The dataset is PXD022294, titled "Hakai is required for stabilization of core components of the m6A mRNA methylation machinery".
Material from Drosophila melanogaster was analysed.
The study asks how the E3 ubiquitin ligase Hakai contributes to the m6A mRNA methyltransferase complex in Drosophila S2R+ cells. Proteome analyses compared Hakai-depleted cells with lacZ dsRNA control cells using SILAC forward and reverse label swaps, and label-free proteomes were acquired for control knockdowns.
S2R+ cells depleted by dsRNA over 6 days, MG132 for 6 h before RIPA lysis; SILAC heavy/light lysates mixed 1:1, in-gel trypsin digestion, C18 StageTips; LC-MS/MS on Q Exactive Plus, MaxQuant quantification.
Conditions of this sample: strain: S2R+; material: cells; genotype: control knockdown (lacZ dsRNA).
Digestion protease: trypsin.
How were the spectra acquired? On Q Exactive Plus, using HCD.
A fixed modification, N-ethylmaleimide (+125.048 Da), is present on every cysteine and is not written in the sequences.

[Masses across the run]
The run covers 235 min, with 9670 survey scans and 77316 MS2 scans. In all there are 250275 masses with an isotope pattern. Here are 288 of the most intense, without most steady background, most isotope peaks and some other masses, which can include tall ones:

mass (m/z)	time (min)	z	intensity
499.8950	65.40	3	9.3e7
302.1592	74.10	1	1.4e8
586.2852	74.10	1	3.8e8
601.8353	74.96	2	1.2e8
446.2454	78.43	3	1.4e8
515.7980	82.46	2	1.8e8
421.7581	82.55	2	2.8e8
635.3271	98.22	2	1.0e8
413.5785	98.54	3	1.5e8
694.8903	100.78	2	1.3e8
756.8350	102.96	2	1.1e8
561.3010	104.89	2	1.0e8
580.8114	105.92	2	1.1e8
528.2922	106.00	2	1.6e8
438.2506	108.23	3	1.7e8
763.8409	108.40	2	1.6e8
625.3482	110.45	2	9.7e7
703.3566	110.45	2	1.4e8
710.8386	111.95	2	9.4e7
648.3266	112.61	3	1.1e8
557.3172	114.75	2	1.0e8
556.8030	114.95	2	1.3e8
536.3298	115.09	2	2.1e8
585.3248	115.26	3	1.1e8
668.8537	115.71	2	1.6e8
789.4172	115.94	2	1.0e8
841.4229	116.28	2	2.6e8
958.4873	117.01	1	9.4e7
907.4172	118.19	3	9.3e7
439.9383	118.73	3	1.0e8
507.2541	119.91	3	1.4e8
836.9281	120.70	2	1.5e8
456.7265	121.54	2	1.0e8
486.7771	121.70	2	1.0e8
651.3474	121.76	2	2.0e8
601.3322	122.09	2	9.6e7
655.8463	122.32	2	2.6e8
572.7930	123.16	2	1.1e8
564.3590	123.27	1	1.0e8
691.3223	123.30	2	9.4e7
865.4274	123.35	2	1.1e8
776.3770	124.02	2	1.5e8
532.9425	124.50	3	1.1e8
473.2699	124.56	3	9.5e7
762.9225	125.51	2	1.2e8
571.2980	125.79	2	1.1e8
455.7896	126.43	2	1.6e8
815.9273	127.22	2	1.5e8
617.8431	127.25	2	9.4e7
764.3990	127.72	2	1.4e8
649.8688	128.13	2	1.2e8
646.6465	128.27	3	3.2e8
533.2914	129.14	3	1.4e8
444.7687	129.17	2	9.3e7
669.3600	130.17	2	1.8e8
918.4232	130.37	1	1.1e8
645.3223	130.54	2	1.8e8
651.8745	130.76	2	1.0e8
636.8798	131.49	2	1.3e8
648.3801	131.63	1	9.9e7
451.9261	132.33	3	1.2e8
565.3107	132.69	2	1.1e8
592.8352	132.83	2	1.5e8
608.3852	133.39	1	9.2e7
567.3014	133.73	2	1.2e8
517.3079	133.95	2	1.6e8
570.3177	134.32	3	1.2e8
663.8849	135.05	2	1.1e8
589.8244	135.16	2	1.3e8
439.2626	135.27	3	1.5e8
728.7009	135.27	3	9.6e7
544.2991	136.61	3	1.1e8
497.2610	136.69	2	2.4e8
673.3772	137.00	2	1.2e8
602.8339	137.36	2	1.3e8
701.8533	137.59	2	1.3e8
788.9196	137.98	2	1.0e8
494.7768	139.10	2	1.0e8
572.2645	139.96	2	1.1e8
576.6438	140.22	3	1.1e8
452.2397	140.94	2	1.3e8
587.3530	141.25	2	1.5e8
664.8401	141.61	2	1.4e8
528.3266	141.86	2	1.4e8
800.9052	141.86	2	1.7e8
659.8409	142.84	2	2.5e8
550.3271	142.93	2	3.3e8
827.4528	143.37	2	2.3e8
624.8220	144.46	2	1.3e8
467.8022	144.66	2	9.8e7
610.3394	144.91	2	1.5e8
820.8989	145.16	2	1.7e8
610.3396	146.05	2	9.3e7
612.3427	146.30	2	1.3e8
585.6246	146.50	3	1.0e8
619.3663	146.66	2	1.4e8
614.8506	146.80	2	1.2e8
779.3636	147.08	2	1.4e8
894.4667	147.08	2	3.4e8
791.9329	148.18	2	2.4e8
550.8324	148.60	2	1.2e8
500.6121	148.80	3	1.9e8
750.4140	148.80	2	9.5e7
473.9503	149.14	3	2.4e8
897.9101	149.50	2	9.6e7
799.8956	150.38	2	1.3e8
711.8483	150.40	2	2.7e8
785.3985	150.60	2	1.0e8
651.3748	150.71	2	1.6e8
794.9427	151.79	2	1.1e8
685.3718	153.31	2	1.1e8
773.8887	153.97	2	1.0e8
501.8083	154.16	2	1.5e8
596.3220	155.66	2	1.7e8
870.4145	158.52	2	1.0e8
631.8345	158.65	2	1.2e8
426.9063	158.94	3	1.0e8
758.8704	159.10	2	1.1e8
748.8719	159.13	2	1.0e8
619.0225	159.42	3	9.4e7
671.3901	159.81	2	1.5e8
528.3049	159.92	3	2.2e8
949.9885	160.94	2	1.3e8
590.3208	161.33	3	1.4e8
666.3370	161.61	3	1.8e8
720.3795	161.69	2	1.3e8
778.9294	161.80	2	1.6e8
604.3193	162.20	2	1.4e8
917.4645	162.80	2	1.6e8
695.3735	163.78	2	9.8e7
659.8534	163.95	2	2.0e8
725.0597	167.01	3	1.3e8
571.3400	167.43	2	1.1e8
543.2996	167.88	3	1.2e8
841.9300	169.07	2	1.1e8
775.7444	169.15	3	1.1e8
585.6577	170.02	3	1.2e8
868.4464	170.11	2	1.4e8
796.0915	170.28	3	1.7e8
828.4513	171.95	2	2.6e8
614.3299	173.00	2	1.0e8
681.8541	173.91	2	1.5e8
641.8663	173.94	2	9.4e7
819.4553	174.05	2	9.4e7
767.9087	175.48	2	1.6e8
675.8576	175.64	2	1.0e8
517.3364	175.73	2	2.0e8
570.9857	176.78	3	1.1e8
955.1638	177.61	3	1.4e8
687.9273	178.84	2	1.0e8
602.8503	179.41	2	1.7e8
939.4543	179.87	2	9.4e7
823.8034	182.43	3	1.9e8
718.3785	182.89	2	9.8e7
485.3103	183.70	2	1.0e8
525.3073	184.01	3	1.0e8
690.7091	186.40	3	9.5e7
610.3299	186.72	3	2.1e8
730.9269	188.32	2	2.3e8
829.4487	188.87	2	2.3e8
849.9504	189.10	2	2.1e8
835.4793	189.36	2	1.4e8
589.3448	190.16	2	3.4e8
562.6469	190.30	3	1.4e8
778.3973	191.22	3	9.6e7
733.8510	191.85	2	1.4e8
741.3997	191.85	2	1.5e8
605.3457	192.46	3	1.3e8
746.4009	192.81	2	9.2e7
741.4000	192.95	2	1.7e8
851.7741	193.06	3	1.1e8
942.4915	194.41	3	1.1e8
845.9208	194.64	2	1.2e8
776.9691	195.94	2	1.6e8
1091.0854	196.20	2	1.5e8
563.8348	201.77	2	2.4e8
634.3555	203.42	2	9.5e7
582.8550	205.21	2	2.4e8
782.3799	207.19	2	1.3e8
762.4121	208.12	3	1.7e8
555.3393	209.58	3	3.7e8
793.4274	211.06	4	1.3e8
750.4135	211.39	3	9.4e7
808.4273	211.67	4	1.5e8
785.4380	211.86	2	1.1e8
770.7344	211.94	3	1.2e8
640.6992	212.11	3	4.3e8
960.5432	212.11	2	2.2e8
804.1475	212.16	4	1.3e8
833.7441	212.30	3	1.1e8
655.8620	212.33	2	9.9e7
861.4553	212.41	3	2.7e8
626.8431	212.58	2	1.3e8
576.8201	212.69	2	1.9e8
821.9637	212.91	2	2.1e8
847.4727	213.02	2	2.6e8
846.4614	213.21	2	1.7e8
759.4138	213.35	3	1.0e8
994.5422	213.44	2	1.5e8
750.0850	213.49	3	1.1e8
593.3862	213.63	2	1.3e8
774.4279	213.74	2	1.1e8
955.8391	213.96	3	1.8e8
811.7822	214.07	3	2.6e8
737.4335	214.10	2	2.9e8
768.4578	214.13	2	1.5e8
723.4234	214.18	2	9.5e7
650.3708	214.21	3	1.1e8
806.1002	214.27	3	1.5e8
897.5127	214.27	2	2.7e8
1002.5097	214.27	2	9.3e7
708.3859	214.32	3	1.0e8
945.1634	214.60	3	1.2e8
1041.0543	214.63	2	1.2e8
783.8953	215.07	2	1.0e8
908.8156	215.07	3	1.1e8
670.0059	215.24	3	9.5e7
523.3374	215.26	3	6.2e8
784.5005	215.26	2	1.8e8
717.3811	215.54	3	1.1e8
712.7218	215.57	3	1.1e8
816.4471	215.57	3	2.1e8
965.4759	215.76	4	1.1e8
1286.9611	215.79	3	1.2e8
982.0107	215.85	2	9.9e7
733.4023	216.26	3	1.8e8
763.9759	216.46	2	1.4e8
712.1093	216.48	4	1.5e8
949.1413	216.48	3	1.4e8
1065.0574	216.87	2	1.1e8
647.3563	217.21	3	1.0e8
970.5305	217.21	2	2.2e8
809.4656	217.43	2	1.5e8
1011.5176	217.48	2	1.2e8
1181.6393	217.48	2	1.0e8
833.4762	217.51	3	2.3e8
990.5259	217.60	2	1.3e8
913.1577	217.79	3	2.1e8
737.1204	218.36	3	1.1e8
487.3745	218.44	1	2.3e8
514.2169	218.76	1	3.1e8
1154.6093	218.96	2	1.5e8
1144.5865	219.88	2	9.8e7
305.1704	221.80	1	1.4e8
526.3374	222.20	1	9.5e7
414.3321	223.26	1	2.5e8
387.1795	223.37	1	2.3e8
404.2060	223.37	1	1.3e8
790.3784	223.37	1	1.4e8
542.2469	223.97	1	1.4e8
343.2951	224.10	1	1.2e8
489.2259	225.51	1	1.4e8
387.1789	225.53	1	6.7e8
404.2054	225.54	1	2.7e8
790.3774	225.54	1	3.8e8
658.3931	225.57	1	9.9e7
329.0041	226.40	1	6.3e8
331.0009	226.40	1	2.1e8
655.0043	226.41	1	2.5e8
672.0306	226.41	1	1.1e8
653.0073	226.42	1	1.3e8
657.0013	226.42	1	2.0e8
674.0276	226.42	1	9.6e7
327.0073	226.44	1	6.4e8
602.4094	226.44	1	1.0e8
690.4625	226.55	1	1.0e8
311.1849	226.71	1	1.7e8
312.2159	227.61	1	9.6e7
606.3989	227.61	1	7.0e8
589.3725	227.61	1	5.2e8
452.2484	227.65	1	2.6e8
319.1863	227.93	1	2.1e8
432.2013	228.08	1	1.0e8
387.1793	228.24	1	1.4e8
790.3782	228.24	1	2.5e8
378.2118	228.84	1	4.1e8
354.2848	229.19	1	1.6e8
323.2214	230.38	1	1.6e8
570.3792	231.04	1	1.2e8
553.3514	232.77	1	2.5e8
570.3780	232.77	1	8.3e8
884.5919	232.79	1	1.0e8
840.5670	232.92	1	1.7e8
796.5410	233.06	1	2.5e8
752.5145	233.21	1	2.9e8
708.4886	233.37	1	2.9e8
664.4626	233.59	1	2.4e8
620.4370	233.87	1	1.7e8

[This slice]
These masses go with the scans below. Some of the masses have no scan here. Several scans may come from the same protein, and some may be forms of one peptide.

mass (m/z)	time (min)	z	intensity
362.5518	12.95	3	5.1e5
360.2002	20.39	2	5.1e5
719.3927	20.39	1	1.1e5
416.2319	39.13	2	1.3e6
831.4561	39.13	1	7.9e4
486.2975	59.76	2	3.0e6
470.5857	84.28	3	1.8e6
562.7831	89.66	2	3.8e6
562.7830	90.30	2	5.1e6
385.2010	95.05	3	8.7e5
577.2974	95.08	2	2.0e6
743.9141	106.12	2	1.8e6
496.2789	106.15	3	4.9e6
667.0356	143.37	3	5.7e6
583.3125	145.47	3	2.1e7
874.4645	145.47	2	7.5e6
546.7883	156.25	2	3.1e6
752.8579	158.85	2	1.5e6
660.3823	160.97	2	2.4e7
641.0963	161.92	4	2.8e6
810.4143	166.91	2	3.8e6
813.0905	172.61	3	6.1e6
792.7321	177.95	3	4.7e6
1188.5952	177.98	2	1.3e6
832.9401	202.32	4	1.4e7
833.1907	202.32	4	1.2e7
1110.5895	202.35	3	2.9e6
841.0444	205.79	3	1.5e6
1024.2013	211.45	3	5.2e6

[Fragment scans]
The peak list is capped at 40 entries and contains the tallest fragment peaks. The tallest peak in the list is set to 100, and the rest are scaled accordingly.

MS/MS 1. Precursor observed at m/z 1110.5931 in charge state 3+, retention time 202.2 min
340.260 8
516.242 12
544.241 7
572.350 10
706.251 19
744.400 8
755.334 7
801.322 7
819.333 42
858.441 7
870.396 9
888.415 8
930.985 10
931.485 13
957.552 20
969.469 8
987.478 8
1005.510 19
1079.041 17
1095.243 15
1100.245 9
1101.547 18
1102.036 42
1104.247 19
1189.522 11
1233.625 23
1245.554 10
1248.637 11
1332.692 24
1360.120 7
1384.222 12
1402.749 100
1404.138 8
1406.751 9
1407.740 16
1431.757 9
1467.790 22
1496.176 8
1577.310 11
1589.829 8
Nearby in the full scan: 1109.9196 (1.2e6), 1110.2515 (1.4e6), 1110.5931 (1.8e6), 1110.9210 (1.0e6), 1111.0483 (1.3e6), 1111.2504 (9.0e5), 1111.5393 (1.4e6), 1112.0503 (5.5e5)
Assignment: TREEVRPGSPFISFSVAPNVSVELTNPIER picked at isotope +2
Match confidence: 60%
Runners-up: none of these [40%]
Protein: leucine--tRNA ligase (LeuRS, Q8MRF8), if the peptide is right
Identified fragments: 1467.790 y13, 1406.751 y26^2, 516.242 b4, 930.985 b17^2, 1407.740 b26^2, 1577.310 b29^2, 1104.247 precursor-NH3^3, 931.485 b17^2 M+1

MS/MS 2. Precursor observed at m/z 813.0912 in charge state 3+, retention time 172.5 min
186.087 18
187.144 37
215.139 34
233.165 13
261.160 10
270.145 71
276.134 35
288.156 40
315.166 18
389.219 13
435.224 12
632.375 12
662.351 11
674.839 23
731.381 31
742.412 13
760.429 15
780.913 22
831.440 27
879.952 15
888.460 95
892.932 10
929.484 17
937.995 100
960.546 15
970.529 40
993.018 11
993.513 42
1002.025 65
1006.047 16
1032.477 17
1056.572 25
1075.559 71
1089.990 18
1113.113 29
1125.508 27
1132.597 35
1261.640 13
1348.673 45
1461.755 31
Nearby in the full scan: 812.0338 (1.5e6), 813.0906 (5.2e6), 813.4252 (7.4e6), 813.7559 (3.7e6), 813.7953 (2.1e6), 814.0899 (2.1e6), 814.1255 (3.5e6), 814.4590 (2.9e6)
Assignment: SSLFQVNTVISEGDTVQSLREK
Match confidence: 99%
Protein: leucine--tRNA ligase (LeuRS, Q8MRF8)
Identified fragments: 632.375 y5, 760.429 y6, 960.546 y8, 1132.597 y10, 1261.640 y11, 1348.673 y12, 674.839 y12^2, 1461.755 y13, 731.381 y13^2, 780.913 y14^2, 831.440 y15^2, 888.460 y16^2, 937.995 y17^2, 1002.025 y18^2, 288.156 b3, 435.224 b4, 662.351 b6, 879.952 y16-NH3^2, 929.484 y17-NH3^2, 993.018 y18-H2O^2, 993.513 y18-NH3^2, 270.145 b3-H2O, 233.165 int(LF-CO), 261.160 int(LF), 276.134 int(FQ), 315.166 int(VNT), 389.219 int(LFQ)

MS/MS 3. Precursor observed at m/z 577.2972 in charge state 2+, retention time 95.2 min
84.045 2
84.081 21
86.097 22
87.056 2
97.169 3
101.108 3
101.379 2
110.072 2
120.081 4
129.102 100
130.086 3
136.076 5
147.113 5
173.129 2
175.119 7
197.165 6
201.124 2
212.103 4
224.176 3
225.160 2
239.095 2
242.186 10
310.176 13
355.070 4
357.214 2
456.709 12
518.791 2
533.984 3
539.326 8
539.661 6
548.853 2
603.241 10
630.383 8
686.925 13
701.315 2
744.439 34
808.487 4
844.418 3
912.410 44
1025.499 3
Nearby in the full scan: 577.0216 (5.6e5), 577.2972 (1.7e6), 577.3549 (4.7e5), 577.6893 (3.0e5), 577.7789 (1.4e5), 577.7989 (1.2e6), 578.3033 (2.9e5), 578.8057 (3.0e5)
Assignment: KIPNFEDYK
Match confidence: 99%
Protein: leucine--tRNA ligase (LeuRS, Q8MRF8)
Identified fragments: 147.113 y1, 310.176 y2, 701.315 y5, 912.410 y7, 456.709 y7^2, 1025.499 y8, 242.186 b2, 844.418 b7, 129.102 y1-H2O, 130.086 y1-NH3, 224.176 b2-H2O, 225.160 b2-NH3, 101.108 a1, 603.241 int(PNFED), 84.045 immonium E-H2O, 84.081 immonium K-NH3, 86.097 immonium L/I, 87.056 immonium N, 120.081 immonium F, 136.076 immonium Y

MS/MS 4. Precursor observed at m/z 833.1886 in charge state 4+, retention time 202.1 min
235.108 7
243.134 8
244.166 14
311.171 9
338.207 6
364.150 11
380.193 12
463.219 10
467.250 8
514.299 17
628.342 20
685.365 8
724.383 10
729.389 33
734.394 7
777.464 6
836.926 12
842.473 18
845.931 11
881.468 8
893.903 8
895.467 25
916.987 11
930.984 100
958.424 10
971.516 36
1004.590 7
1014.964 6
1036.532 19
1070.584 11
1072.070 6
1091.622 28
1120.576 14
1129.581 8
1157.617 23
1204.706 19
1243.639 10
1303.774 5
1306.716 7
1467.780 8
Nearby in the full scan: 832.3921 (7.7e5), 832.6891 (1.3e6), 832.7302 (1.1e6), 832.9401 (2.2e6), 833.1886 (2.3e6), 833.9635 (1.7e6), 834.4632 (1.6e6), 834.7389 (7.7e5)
Assignment: TREEVRPGSPFISFSVAPNVSVELTNPIER picked at isotope +2
Match confidence: 90%
Protein: leucine--tRNA ligase (LeuRS, Q8MRF8)
Identified fragments: 514.299 y4, 628.342 y5, 729.389 y6, 842.473 y7, 971.516 y8, 1070.584 y9, 1157.617 y10, 1467.780 y13, 734.394 y13^2, 685.365 b12^2, 845.931 b15^2, 895.467 b16^2, 930.984 b17^2, 1036.532 b19^2, 724.383 b20^3, 1129.581 b21^2, 1243.639 b23^2, 836.926 b15-H2O^2, 1120.576 b21-H2O^2, 235.108 int(SF), 243.134 int(EL), 311.171 int(PNV)

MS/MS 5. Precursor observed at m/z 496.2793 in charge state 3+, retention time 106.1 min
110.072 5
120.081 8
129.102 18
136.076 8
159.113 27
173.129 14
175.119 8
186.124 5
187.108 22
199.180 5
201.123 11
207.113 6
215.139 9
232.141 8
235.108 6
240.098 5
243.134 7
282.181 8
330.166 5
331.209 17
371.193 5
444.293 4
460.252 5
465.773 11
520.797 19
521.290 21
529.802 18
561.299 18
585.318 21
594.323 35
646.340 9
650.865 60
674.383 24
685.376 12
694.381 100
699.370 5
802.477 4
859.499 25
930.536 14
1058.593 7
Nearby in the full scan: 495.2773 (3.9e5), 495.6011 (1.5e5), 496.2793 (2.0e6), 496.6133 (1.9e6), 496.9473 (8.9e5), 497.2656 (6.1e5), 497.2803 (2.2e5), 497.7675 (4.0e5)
Assignment: VSLEQAGKLTEVGR
Match confidence: 99%
Protein: leucine--tRNA ligase (LeuRS, Q8MRF8)
Identified fragments: 175.119 y1, 232.141 y2, 331.209 y3, 460.252 y4, 561.299 y5, 674.383 y6, 802.477 y7, 859.499 y8, 930.536 y9, 465.773 y9^2, 1058.593 y10, 529.802 y10^2, 594.323 y11^2, 650.865 y12^2, 694.381 y13^2, 187.108 b2, 520.797 y10-H2O^2, 521.290 y10-NH3^2, 585.318 y11-H2O^2, 685.376 y13-H2O^2, 282.181 b3-H2O, 159.113 a2, 173.129 int(SL-CO), 186.124 int(GK), 201.123 int(SL), 215.139 int(LT), 243.134 int(LE), 330.166 int(SLE), 371.193 int(LEQ)

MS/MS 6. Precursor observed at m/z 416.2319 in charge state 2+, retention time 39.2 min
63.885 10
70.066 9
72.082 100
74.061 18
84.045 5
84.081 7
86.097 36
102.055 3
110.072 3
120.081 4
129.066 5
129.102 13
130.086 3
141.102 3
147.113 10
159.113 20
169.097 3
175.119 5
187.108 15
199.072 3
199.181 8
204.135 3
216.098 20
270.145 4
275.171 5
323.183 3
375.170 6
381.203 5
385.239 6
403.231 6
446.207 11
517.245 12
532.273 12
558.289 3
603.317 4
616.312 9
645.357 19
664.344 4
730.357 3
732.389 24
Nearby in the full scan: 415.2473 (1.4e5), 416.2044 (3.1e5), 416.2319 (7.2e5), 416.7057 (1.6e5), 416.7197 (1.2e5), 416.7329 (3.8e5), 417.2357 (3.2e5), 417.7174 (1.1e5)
Compared with scan 5, this peptide measures about 655.37 Da lighter. Shared peaks include that scan's b2. Moved by the same mass, divided by the ion's charge: that scan's y7 to 147.113 (y1 here), y8 to 204.135 (y2 here), y9 to 275.171 (y3 here), y10 to 403.231 (y4 here), y12^2 to 323.183 (y6^2 here).
Assignment: VSLEQAGK
Match confidence: 99%
Protein: leucine--tRNA ligase (LeuRS, Q8MRF8)
Identified fragments: 147.113 y1, 204.135 y2, 275.171 y3, 403.231 y4, 532.273 y5, 645.357 y6, 323.183 y6^2, 732.389 y7, 187.108 b2, 129.102 y1-H2O, 130.086 y1-NH3, 169.097 b2-H2O, 159.113 a2, 129.066 int(AG), 72.082 immonium V, 84.045 immonium E-H2O, 84.081 immonium K-NH3, 86.097 immonium L/I, 102.055 immonium E

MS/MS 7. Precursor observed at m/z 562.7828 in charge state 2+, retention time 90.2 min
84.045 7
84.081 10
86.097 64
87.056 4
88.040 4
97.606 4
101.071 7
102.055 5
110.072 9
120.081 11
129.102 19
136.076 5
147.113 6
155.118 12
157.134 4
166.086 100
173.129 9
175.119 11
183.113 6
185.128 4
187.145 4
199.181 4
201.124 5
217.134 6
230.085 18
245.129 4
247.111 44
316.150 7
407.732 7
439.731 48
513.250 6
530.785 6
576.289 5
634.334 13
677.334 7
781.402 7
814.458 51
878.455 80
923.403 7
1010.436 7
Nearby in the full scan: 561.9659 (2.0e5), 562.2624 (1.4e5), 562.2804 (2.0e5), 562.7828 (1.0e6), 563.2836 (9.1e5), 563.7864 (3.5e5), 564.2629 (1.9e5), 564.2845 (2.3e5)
Assignment: VM[+15.9949]PFAQM[+15.9949]IR
Match confidence: 99%
Protein: leucine--tRNA ligase (LeuRS, Q8MRF8)
Identified fragments: 175.119 y1, 634.334 y5, 781.402 y6, 878.455 y7, 439.731 y7^2, 513.250 y8^2, 247.111 b2, 814.458 y7-CH4SO, 407.732 y7-CH4SO^2, 183.113 b2-CH4SO, 530.785 precursor-CH4SO^2, 217.134 int(PF-CO), 245.129 int(PF), 84.045 immonium Q-NH3, 86.097 immonium L/I, 101.071 immonium Q, 120.081 immonium F

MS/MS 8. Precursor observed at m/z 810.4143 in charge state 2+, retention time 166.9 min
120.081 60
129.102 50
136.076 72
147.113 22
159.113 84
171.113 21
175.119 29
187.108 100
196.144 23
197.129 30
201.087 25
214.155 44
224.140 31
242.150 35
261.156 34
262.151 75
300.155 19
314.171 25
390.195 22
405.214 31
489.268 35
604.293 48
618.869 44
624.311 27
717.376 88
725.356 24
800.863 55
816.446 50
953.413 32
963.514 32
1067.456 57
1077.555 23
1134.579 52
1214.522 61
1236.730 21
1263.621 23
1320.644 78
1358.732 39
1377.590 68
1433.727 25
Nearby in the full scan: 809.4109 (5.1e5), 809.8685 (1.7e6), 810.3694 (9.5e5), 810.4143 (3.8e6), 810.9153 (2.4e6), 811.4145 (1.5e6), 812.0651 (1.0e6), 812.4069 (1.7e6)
Assignment: SVLGEGNFVLDVENK
Match confidence: 99%
Protein: leucine--tRNA ligase (LeuRS, Q8MRF8)
Identified fragments: 147.113 y1, 261.156 y2, 390.195 y3, 489.268 y4, 604.293 y5, 717.376 y6, 816.446 y7, 963.514 y8, 1077.555 y9, 1134.579 y10, 1263.621 y11, 1320.644 y12, 1433.727 y13, 187.108 b2, 129.102 y1-H2O, 159.113 a2, 171.113 int(LG), 300.155 int(LGE), 120.081 immonium F

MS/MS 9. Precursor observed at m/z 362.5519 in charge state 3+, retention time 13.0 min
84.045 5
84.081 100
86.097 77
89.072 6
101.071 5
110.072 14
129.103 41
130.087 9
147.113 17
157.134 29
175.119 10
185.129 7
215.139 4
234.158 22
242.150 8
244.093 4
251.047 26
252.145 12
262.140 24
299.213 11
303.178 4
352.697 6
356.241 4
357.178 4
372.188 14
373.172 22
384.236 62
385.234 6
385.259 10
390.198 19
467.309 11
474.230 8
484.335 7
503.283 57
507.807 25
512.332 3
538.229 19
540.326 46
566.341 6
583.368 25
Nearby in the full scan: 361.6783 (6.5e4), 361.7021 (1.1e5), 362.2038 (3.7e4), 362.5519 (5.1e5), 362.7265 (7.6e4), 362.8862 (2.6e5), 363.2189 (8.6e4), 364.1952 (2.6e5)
Assignment: AKRGVLAQDK
Match confidence: 55%
Runners-up: AKRGVALQDK [40%]
These differ by one swap of neighbours.
Protein: RH09889p (CG3862, A9UND2), if the peptide is right
Identified fragments (best match): 147.113 y1, 262.140 y2, 390.198 y3, 507.807 y9^2, 356.241 b3, 512.332 b5, 129.103 y1-H2O, 130.087 y1-NH3, 372.188 y3-H2O, 373.172 y3-NH3, 484.335 a5, 84.045 immonium Q-NH3, 84.081 immonium K-NH3, 86.097 immonium L/I, 101.071 immonium Q

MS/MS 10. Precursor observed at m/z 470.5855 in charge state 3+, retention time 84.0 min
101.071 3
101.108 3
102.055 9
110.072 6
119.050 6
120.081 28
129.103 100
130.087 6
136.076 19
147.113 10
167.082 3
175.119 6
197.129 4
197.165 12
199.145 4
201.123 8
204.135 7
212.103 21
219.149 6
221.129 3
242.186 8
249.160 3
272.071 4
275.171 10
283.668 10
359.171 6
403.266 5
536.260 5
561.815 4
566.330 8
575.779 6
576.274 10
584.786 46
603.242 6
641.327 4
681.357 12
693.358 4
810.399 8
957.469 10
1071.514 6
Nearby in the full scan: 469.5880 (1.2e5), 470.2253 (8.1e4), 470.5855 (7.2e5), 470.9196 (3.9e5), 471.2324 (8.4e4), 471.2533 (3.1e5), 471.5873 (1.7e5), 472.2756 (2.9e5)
Relative to scan 3, the neutral mass is about 256.15 Da heavier. Recurring here: scan 3's b2 and y1. Shifted by that mass, divided by the ion's charge: scan 3's y2 to 566.330 (y5 here), y5 to 957.469 (y8 here), y7^2 to 584.786 (y10^2 here).
Assignment: KIPNFEDYKAGK
Match confidence: 99%
Protein: leucine--tRNA ligase (LeuRS, Q8MRF8)
Identified fragments: 147.113 y1, 204.135 y2, 275.171 y3, 403.266 y4, 566.330 y5, 283.668 y5^2, 681.357 y6, 810.399 y7, 957.469 y8, 1071.514 y9, 536.260 y9^2, 584.786 y10^2, 641.327 y11^2, 242.186 b2, 129.103 y1-H2O, 130.087 y1-NH3, 575.779 y10-H2O^2, 576.274 y10-NH3^2, 101.108 a1, 212.103 int(PN), 359.171 int(PNF), 603.242 int(PNFED), 102.055 immonium E, 120.081 immonium F, 136.076 immonium Y

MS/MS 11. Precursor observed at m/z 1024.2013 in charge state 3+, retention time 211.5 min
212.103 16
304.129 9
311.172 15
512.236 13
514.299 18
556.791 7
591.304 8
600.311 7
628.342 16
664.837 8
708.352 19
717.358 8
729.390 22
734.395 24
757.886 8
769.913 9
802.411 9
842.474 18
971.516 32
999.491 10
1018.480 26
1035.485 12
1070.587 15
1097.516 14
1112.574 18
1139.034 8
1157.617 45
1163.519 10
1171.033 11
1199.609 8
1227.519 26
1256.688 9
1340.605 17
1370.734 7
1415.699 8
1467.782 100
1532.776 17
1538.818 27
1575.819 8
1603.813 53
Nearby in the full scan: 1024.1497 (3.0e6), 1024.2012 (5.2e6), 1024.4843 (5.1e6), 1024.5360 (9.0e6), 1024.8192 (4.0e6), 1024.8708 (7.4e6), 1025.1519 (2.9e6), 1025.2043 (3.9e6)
Assignment: EEVRPGSPFISFSVAPNVSVELTNPIER
Match confidence: 99%
Protein: leucine--tRNA ligase (LeuRS, Q8MRF8)
Identified fragments: 514.299 y4, 628.342 y5, 729.390 y6, 842.474 y7, 971.516 y8, 1070.587 y9, 1157.617 y10, 1256.688 y11, 1370.734 y12, 1467.782 y13, 734.395 y13^2, 1538.818 y14, 769.913 y14^2, 999.491 b9, 1112.574 b10, 556.791 b10^2, 1199.609 b11, 600.311 b11^2, 717.358 b13^2, 1532.776 b14, 1603.813 b15, 802.411 b15^2, 591.304 b11-H2O^2, 664.837 b12-H2O^2, 1415.699 b13-H2O, 708.352 b13-H2O^2, 757.886 b14-H2O^2, 1575.819 a15, 212.103 int(PN), 311.172 int(PNV)

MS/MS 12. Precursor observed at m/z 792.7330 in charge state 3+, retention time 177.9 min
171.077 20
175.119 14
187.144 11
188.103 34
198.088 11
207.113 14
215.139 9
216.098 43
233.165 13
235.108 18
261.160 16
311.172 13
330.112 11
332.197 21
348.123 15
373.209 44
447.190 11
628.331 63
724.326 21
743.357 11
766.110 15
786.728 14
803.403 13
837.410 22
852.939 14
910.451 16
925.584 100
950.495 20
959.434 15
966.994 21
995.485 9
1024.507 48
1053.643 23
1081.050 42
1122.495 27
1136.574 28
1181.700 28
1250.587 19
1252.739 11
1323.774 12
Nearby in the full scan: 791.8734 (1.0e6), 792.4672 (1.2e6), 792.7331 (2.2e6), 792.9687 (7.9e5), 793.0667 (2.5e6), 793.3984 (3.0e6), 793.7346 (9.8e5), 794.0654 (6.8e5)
Assignment: NTLDLDVLEIKYTDDPSAPEK
Match confidence: 99%
Protein: leucine--tRNA ligase (LeuRS, Q8MRF8)
Identified fragments: 373.209 y3, 628.331 y6, 743.357 y7, 959.434 y9, 1122.495 y10, 1250.587 y11, 803.403 y14^2, 852.939 y15^2, 910.451 y16^2, 1024.507 y18^2, 1081.050 y19^2, 216.098 b2, 198.088 b2-H2O, 311.172 b3-H2O, 188.103 a2, 786.728 precursor-H2O^3, 187.144 int(TL-CO), 215.139 int(TL)

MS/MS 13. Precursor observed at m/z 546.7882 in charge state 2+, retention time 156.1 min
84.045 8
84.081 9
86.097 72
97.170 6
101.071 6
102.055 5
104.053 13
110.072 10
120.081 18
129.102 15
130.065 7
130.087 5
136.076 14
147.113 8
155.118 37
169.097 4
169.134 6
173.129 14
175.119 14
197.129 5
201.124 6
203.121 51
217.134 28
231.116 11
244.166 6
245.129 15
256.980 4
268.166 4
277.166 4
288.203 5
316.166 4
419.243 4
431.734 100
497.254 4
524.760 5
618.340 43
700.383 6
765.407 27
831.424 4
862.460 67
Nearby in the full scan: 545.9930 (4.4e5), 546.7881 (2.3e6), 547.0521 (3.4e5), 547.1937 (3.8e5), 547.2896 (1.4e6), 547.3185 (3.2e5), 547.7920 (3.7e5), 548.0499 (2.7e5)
Assignment: VMPFAQMIR
Match confidence: 99%
Protein: leucine--tRNA ligase (LeuRS, Q8MRF8)
Identified fragments: 175.119 y1, 288.203 y2, 419.243 y3, 618.340 y5, 765.407 y6, 862.460 y7, 431.734 y7^2, 497.254 y8^2, 231.116 b2, 203.121 a2, 217.134 int(PF-CO), 245.129 int(PF), 316.166 int(PFA), 84.045 immonium Q-NH3, 86.097 immonium L/I, 101.071 immonium Q, 104.053 immonium M, 120.081 immonium F

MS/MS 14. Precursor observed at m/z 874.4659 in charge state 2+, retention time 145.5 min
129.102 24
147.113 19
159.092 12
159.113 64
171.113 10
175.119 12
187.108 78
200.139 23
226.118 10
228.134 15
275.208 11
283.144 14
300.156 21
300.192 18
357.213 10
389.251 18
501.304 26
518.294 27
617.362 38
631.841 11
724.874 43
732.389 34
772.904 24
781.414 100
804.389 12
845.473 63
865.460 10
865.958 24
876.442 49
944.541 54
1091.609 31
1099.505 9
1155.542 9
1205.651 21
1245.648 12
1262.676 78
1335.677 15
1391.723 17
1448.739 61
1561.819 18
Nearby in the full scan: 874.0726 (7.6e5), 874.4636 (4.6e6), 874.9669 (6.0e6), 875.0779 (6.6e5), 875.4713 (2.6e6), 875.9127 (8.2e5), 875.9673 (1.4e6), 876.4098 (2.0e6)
Against scan 8, this peptide measures about 128.10 Da heavier. The peaks in common include that scan's b2 and y1. Moved by the same mass: that scan's y2 to 389.251 (y3 here), y3 to 518.294 (y4 here), y4 to 617.362 (y5 here), y5 to 732.389 (y6 here), y6 to 845.473 (y7 here).
Assignment: SVLGEGNFVLDVENKK
Match confidence: 99%
Protein: leucine--tRNA ligase (LeuRS, Q8MRF8)
Identified fragments: 147.113 y1, 275.208 y2, 389.251 y3, 518.294 y4, 617.362 y5, 732.389 y6, 845.473 y7, 944.541 y8, 1091.609 y9, 1205.651 y10, 1262.676 y11, 631.841 y11^2, 1391.723 y12, 1448.739 y13, 724.874 y13^2, 1561.819 y14, 781.414 y14^2, 187.108 b2, 300.192 b3, 357.213 b4, 804.389 b8, 129.102 y1-H2O, 1245.648 y11-NH3, 772.904 y14-NH3^2, 159.113 a2, 865.460 precursor-H2O^2, 865.958 precursor-NH3^2, 171.113 int(LG), 300.156 int(LGE)

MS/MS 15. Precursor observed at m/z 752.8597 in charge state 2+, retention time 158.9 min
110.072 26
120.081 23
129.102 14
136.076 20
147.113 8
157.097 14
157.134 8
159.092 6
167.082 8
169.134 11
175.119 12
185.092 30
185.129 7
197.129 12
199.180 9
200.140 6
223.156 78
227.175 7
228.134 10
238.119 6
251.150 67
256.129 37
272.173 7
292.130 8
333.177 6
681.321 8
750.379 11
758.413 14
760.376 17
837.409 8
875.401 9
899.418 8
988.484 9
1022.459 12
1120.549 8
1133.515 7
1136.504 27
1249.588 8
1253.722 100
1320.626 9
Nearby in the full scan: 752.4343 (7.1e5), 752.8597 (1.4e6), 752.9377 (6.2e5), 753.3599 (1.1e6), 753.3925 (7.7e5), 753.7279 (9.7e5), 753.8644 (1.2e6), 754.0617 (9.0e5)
Assignment: not identified

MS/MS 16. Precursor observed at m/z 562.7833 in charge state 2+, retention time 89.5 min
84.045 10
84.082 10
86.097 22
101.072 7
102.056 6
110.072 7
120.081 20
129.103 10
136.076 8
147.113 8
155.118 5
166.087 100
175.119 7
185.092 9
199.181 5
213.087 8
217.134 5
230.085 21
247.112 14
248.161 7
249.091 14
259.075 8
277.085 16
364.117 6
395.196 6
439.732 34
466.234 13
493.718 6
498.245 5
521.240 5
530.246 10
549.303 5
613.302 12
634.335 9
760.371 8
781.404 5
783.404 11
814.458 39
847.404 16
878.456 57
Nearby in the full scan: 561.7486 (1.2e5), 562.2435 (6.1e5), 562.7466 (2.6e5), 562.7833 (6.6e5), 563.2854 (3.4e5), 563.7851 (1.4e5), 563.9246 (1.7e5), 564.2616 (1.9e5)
The same precursor as scan 7. Shared peaks include that scan's b2, y1, y5, y6, y7 and y7^2.
Assignment: VM[+15.9949]PFAQM[+15.9949]IR
Match confidence: 99%
Protein: leucine--tRNA ligase (LeuRS, Q8MRF8)
Identified fragments: 175.119 y1, 634.335 y5, 781.404 y6, 878.456 y7, 439.732 y7^2, 247.112 b2, 814.458 y7-CH4SO, 84.045 immonium Q-NH3, 86.097 immonium L/I, 101.072 immonium Q, 120.081 immonium F

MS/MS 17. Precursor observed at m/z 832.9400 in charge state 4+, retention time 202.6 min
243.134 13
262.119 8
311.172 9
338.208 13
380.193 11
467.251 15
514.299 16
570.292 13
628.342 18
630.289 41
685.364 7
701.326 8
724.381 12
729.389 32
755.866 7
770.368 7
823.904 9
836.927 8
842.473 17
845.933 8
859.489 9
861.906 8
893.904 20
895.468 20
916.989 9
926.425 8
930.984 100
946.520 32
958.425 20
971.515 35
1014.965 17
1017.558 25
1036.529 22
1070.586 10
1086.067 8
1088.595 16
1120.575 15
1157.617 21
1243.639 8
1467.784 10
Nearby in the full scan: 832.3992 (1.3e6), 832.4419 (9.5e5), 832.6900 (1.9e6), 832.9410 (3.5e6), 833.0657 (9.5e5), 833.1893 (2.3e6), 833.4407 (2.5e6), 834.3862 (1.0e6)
Assignment: TREEVRPGSPFISFSVAPNVSVELTNPIER picked at isotope +1
Match confidence: 90%
Protein: leucine--tRNA ligase (LeuRS, Q8MRF8)
Identified fragments: 514.299 y4, 628.342 y5, 729.389 y6, 842.473 y7, 971.515 y8, 1070.586 y9, 1157.617 y10, 1467.784 y13, 685.364 b12^2, 845.933 b15^2, 895.468 b16^2, 930.984 b17^2, 1036.529 b19^2, 1086.067 b20^2, 724.381 b20^3, 1243.639 b23^2, 836.927 b15-H2O^2, 1120.575 b21-H2O^2, 243.134 int(EL), 311.172 int(PNV)

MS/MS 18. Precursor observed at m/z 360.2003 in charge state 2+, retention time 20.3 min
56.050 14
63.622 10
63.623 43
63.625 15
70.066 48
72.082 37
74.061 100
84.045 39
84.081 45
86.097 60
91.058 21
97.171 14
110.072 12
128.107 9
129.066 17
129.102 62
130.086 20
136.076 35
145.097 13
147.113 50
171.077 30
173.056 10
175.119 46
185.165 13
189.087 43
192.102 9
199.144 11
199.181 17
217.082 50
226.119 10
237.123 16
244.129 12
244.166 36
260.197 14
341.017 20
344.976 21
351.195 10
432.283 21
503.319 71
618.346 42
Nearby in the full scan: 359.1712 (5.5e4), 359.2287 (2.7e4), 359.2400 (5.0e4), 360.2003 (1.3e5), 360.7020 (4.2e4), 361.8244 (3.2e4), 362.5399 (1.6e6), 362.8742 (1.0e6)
Assignment: TDAATLK
Match confidence: 99%
Protein: leucine--tRNA ligase (LeuRS, Q8MRF8)
Identified fragments: 147.113 y1, 260.197 y2, 432.283 y4, 503.319 y5, 618.346 y6, 217.082 b2, 129.102 y1-H2O, 130.086 y1-NH3, 74.061 a1, 189.087 a2, 351.195 precursor-H2O^2, 226.119 int(AAT-H2O), 244.129 int(AAT), 84.081 immonium K-NH3, 86.097 immonium L/I

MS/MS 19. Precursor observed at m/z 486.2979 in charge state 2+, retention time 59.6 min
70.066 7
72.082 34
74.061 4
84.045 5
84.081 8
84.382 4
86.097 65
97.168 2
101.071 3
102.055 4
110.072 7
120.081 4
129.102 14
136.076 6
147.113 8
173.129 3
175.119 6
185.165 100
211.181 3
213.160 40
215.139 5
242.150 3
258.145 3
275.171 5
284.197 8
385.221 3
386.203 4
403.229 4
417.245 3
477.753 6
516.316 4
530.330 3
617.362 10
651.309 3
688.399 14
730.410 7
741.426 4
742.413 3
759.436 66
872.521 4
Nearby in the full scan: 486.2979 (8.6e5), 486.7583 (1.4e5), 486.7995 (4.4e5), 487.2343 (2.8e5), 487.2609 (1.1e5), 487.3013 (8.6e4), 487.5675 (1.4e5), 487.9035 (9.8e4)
Assignment: VIAATLQQK
Match confidence: 99%
Protein: leucine--tRNA ligase (LeuRS, Q8MRF8)
Identified fragments: 147.113 y1, 275.171 y2, 403.229 y3, 516.316 y4, 617.362 y5, 688.399 y6, 759.436 y7, 872.521 y8, 213.160 b2, 284.197 b3, 129.102 y1-H2O, 258.145 y2-NH3, 385.221 y3-H2O, 386.203 y3-NH3, 741.426 y7-H2O, 742.413 y7-NH3, 185.165 a2, 215.139 int(TL), 242.150 int(LQ), 72.082 immonium V, 74.061 immonium T, 84.045 immonium Q-NH3, 84.081 immonium K-NH3, 86.097 immonium L/I, 101.071 immonium Q

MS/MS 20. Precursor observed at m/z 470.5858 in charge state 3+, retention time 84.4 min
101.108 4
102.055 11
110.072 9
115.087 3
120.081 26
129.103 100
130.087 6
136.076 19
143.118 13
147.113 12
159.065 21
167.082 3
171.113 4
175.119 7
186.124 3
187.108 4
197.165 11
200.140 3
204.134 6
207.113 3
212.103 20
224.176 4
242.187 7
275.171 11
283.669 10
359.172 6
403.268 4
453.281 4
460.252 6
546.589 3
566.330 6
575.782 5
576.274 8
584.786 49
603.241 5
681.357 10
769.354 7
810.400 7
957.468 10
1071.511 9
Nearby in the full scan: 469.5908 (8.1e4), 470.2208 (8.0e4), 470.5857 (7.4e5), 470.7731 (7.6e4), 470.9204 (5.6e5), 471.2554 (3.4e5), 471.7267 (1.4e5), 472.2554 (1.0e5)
Same precursor as scan 10 and at about the same time. The peaks in common include that scan's y4, y5, y5^2, y6, y7, y8, y9 and y10^2.
Assignment: KIPNFEDYKAGK
Match confidence: 99%
Protein: leucine--tRNA ligase (LeuRS, Q8MRF8)
Identified fragments: 147.113 y1, 204.134 y2, 275.171 y3, 403.268 y4, 566.330 y5, 283.669 y5^2, 681.357 y6, 810.400 y7, 957.468 y8, 1071.511 y9, 584.786 y10^2, 242.187 b2, 453.281 b4, 129.103 y1-H2O, 130.087 y1-NH3, 186.124 y2-H2O, 187.108 y2-NH3, 575.782 y10-H2O^2, 576.274 y10-NH3^2, 224.176 b2-H2O, 101.108 a1, 200.140 int(KA), 212.103 int(PN), 359.172 int(PNF), 603.241 int(PNFED), 102.055 immonium E, 120.081 immonium F, 136.076 immonium Y

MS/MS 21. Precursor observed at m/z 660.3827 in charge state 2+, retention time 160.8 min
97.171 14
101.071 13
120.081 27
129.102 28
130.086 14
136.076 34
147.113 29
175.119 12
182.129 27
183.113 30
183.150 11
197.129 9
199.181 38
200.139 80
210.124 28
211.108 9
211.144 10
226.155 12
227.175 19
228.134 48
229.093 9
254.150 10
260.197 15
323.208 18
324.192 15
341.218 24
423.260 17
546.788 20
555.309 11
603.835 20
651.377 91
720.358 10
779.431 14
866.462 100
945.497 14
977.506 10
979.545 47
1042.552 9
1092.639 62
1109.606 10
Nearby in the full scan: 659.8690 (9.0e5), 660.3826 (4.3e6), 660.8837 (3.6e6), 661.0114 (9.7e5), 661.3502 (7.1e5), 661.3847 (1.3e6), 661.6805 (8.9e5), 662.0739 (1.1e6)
Assignment: QVLISNLEYLK
Match confidence: 99%
Protein: leucine--tRNA ligase (LeuRS, Q8MRF8)
Identified fragments: 147.113 y1, 260.197 y2, 423.260 y3, 779.431 y6, 866.462 y7, 979.545 y8, 1092.639 y9, 228.134 b2, 341.218 b3, 129.102 y1-H2O, 130.086 y1-NH3, 210.124 b2-H2O, 211.108 b2-NH3, 323.208 b3-H2O, 324.192 b3-NH3, 1042.552 b9-H2O, 101.071 a1, 200.139 a2, 651.377 precursor-H2O^2, 199.181 int(LI-CO), 227.175 int(LI), 136.076 immonium Y

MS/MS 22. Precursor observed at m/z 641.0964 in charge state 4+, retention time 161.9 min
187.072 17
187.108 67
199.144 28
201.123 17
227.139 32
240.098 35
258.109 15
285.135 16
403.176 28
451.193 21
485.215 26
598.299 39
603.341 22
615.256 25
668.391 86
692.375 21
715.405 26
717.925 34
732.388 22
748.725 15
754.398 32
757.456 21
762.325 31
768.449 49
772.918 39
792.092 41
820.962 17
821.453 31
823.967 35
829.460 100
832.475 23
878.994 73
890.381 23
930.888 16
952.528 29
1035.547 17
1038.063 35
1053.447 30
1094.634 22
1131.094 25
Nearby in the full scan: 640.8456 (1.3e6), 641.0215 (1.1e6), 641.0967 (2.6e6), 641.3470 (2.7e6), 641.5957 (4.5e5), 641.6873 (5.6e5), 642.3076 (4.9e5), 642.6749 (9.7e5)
Assignment: SVLGEGNFVLDVENKKVSLEQAGK picked at isotope +1
Match confidence: 90%
Protein: leucine--tRNA ligase (LeuRS, Q8MRF8)
Identified fragments: 732.388 y7, 715.405 y13^2, 772.918 y14^2, 829.460 y15^2, 878.994 y16^2, 952.528 y17^2, 1038.063 y19^2, 692.375 y19^3, 1131.094 y21^2, 754.398 y21^3, 792.092 y22^3, 187.108 b2, 187.072 int(GE), 201.123 int(SL), 240.098 int(EQ-H2O), 258.109 int(EQ)

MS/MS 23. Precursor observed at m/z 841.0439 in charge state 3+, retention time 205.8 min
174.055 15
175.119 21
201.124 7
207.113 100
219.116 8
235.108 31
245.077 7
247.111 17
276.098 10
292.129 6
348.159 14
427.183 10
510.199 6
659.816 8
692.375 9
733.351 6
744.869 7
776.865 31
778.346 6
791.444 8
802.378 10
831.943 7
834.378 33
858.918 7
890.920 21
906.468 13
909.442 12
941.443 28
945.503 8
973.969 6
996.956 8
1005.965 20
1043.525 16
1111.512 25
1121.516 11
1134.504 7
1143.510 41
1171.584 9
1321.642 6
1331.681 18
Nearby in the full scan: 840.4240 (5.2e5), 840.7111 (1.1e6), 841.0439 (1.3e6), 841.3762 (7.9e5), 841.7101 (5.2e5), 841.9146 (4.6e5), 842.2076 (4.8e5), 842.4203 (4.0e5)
Assignment: no peptide assigned

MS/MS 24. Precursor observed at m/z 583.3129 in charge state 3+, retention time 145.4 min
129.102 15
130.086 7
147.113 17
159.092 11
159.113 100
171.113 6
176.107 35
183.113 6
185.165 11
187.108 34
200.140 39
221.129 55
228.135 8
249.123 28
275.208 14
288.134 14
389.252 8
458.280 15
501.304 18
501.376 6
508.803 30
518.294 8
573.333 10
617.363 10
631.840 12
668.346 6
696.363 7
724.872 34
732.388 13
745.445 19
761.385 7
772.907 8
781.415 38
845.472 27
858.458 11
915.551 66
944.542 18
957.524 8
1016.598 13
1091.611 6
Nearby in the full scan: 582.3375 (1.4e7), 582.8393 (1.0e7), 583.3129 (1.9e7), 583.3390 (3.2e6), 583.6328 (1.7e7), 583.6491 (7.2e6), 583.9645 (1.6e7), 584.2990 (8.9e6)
The same neutral mass as scan 14, at another charge and at about the same time. Shared peaks include that scan's y5, y6, y7, y8, y9, y11^2, y13^2 and y14^2.
Assignment: SVLGEGNFVLDVENKK
Match confidence: 99%
Protein: leucine--tRNA ligase (LeuRS, Q8MRF8)
Identified fragments: 147.113 y1, 275.208 y2, 389.252 y3, 518.294 y4, 617.363 y5, 732.388 y6, 845.472 y7, 944.542 y8, 1091.611 y9, 631.840 y11^2, 696.363 y12^2, 724.872 y13^2, 781.415 y14^2, 187.108 b2, 129.102 y1-H2O, 130.086 y1-NH3, 772.907 y14-NH3^2, 159.113 a2, 171.113 int(LG)
Another precursor seems to contribute: FTGLEDLLKK, 2+, precursor 582.34. Ions: 249.123 b2, 501.376 y4, 745.445 y6, 915.551 y8, 1016.598 y9

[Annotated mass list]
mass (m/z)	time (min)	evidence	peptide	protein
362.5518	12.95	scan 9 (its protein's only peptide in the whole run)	AKRGVLAQDK (uncertain)	RH09889p (A9UND2), if the peptide is right (rests on one peptide)
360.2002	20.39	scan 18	TDAATLK	LeuRS
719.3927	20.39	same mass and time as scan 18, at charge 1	TDAATLK	LeuRS
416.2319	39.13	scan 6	VSLEQAGK	LeuRS
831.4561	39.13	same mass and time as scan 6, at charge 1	VSLEQAGK	LeuRS
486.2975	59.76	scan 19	VIAATLQQK	LeuRS
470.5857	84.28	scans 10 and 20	KIPNFEDYKAGK	LeuRS
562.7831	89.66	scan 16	VM[+15.9949]PFAQM[+15.9949]IR	LeuRS
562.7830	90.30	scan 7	VM[+15.9949]PFAQM[+15.9949]IR	LeuRS
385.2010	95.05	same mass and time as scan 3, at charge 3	KIPNFEDYK	LeuRS
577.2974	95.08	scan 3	KIPNFEDYK	LeuRS
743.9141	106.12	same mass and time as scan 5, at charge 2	VSLEQAGKLTEVGR	LeuRS
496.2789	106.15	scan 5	VSLEQAGKLTEVGR	LeuRS
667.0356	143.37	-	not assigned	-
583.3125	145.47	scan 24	SVLGEGNFVLDVENKK	LeuRS
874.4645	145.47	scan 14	SVLGEGNFVLDVENKK	LeuRS
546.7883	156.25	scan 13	VMPFAQMIR	LeuRS
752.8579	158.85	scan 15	not assigned	-
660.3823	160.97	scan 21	QVLISNLEYLK	LeuRS
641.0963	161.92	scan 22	SVLGEGNFVLDVENKKVSLEQAGK picked at isotope +1	LeuRS
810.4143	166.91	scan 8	SVLGEGNFVLDVENK	LeuRS
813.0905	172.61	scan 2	SSLFQVNTVISEGDTVQSLREK	LeuRS
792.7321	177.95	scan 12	NTLDLDVLEIKYTDDPSAPEK	LeuRS
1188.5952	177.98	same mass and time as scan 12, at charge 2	NTLDLDVLEIKYTDDPSAPEK	LeuRS
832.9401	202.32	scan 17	TREEVRPGSPFISFSVAPNVSVELTNPIER picked at isotope +1	LeuRS
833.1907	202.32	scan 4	TREEVRPGSPFISFSVAPNVSVELTNPIER picked at isotope +2	LeuRS
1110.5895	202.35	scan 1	TREEVRPGSPFISFSVAPNVSVELTNPIER picked at isotope +2 (uncertain)	LeuRS, if the peptide is right
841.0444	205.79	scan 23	not assigned	-
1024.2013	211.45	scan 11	EEVRPGSPFISFSVAPNVSVELTNPIER	LeuRS

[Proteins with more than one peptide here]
- Scans 2, 3, 4, 5, 6, 7, 8, 10, 11, 12, 13, 14, 16, 17, 18, 19, 20, 21, 22 and 24: 15 peptides of leucine--tRNA ligase (LeuRS, Q8MRF8). These scans cover residues 975-983, 993-1001, 1023-1106, 1115-1121 and 1134-1175 of its 1182 residues. Scan 1 may belong here too.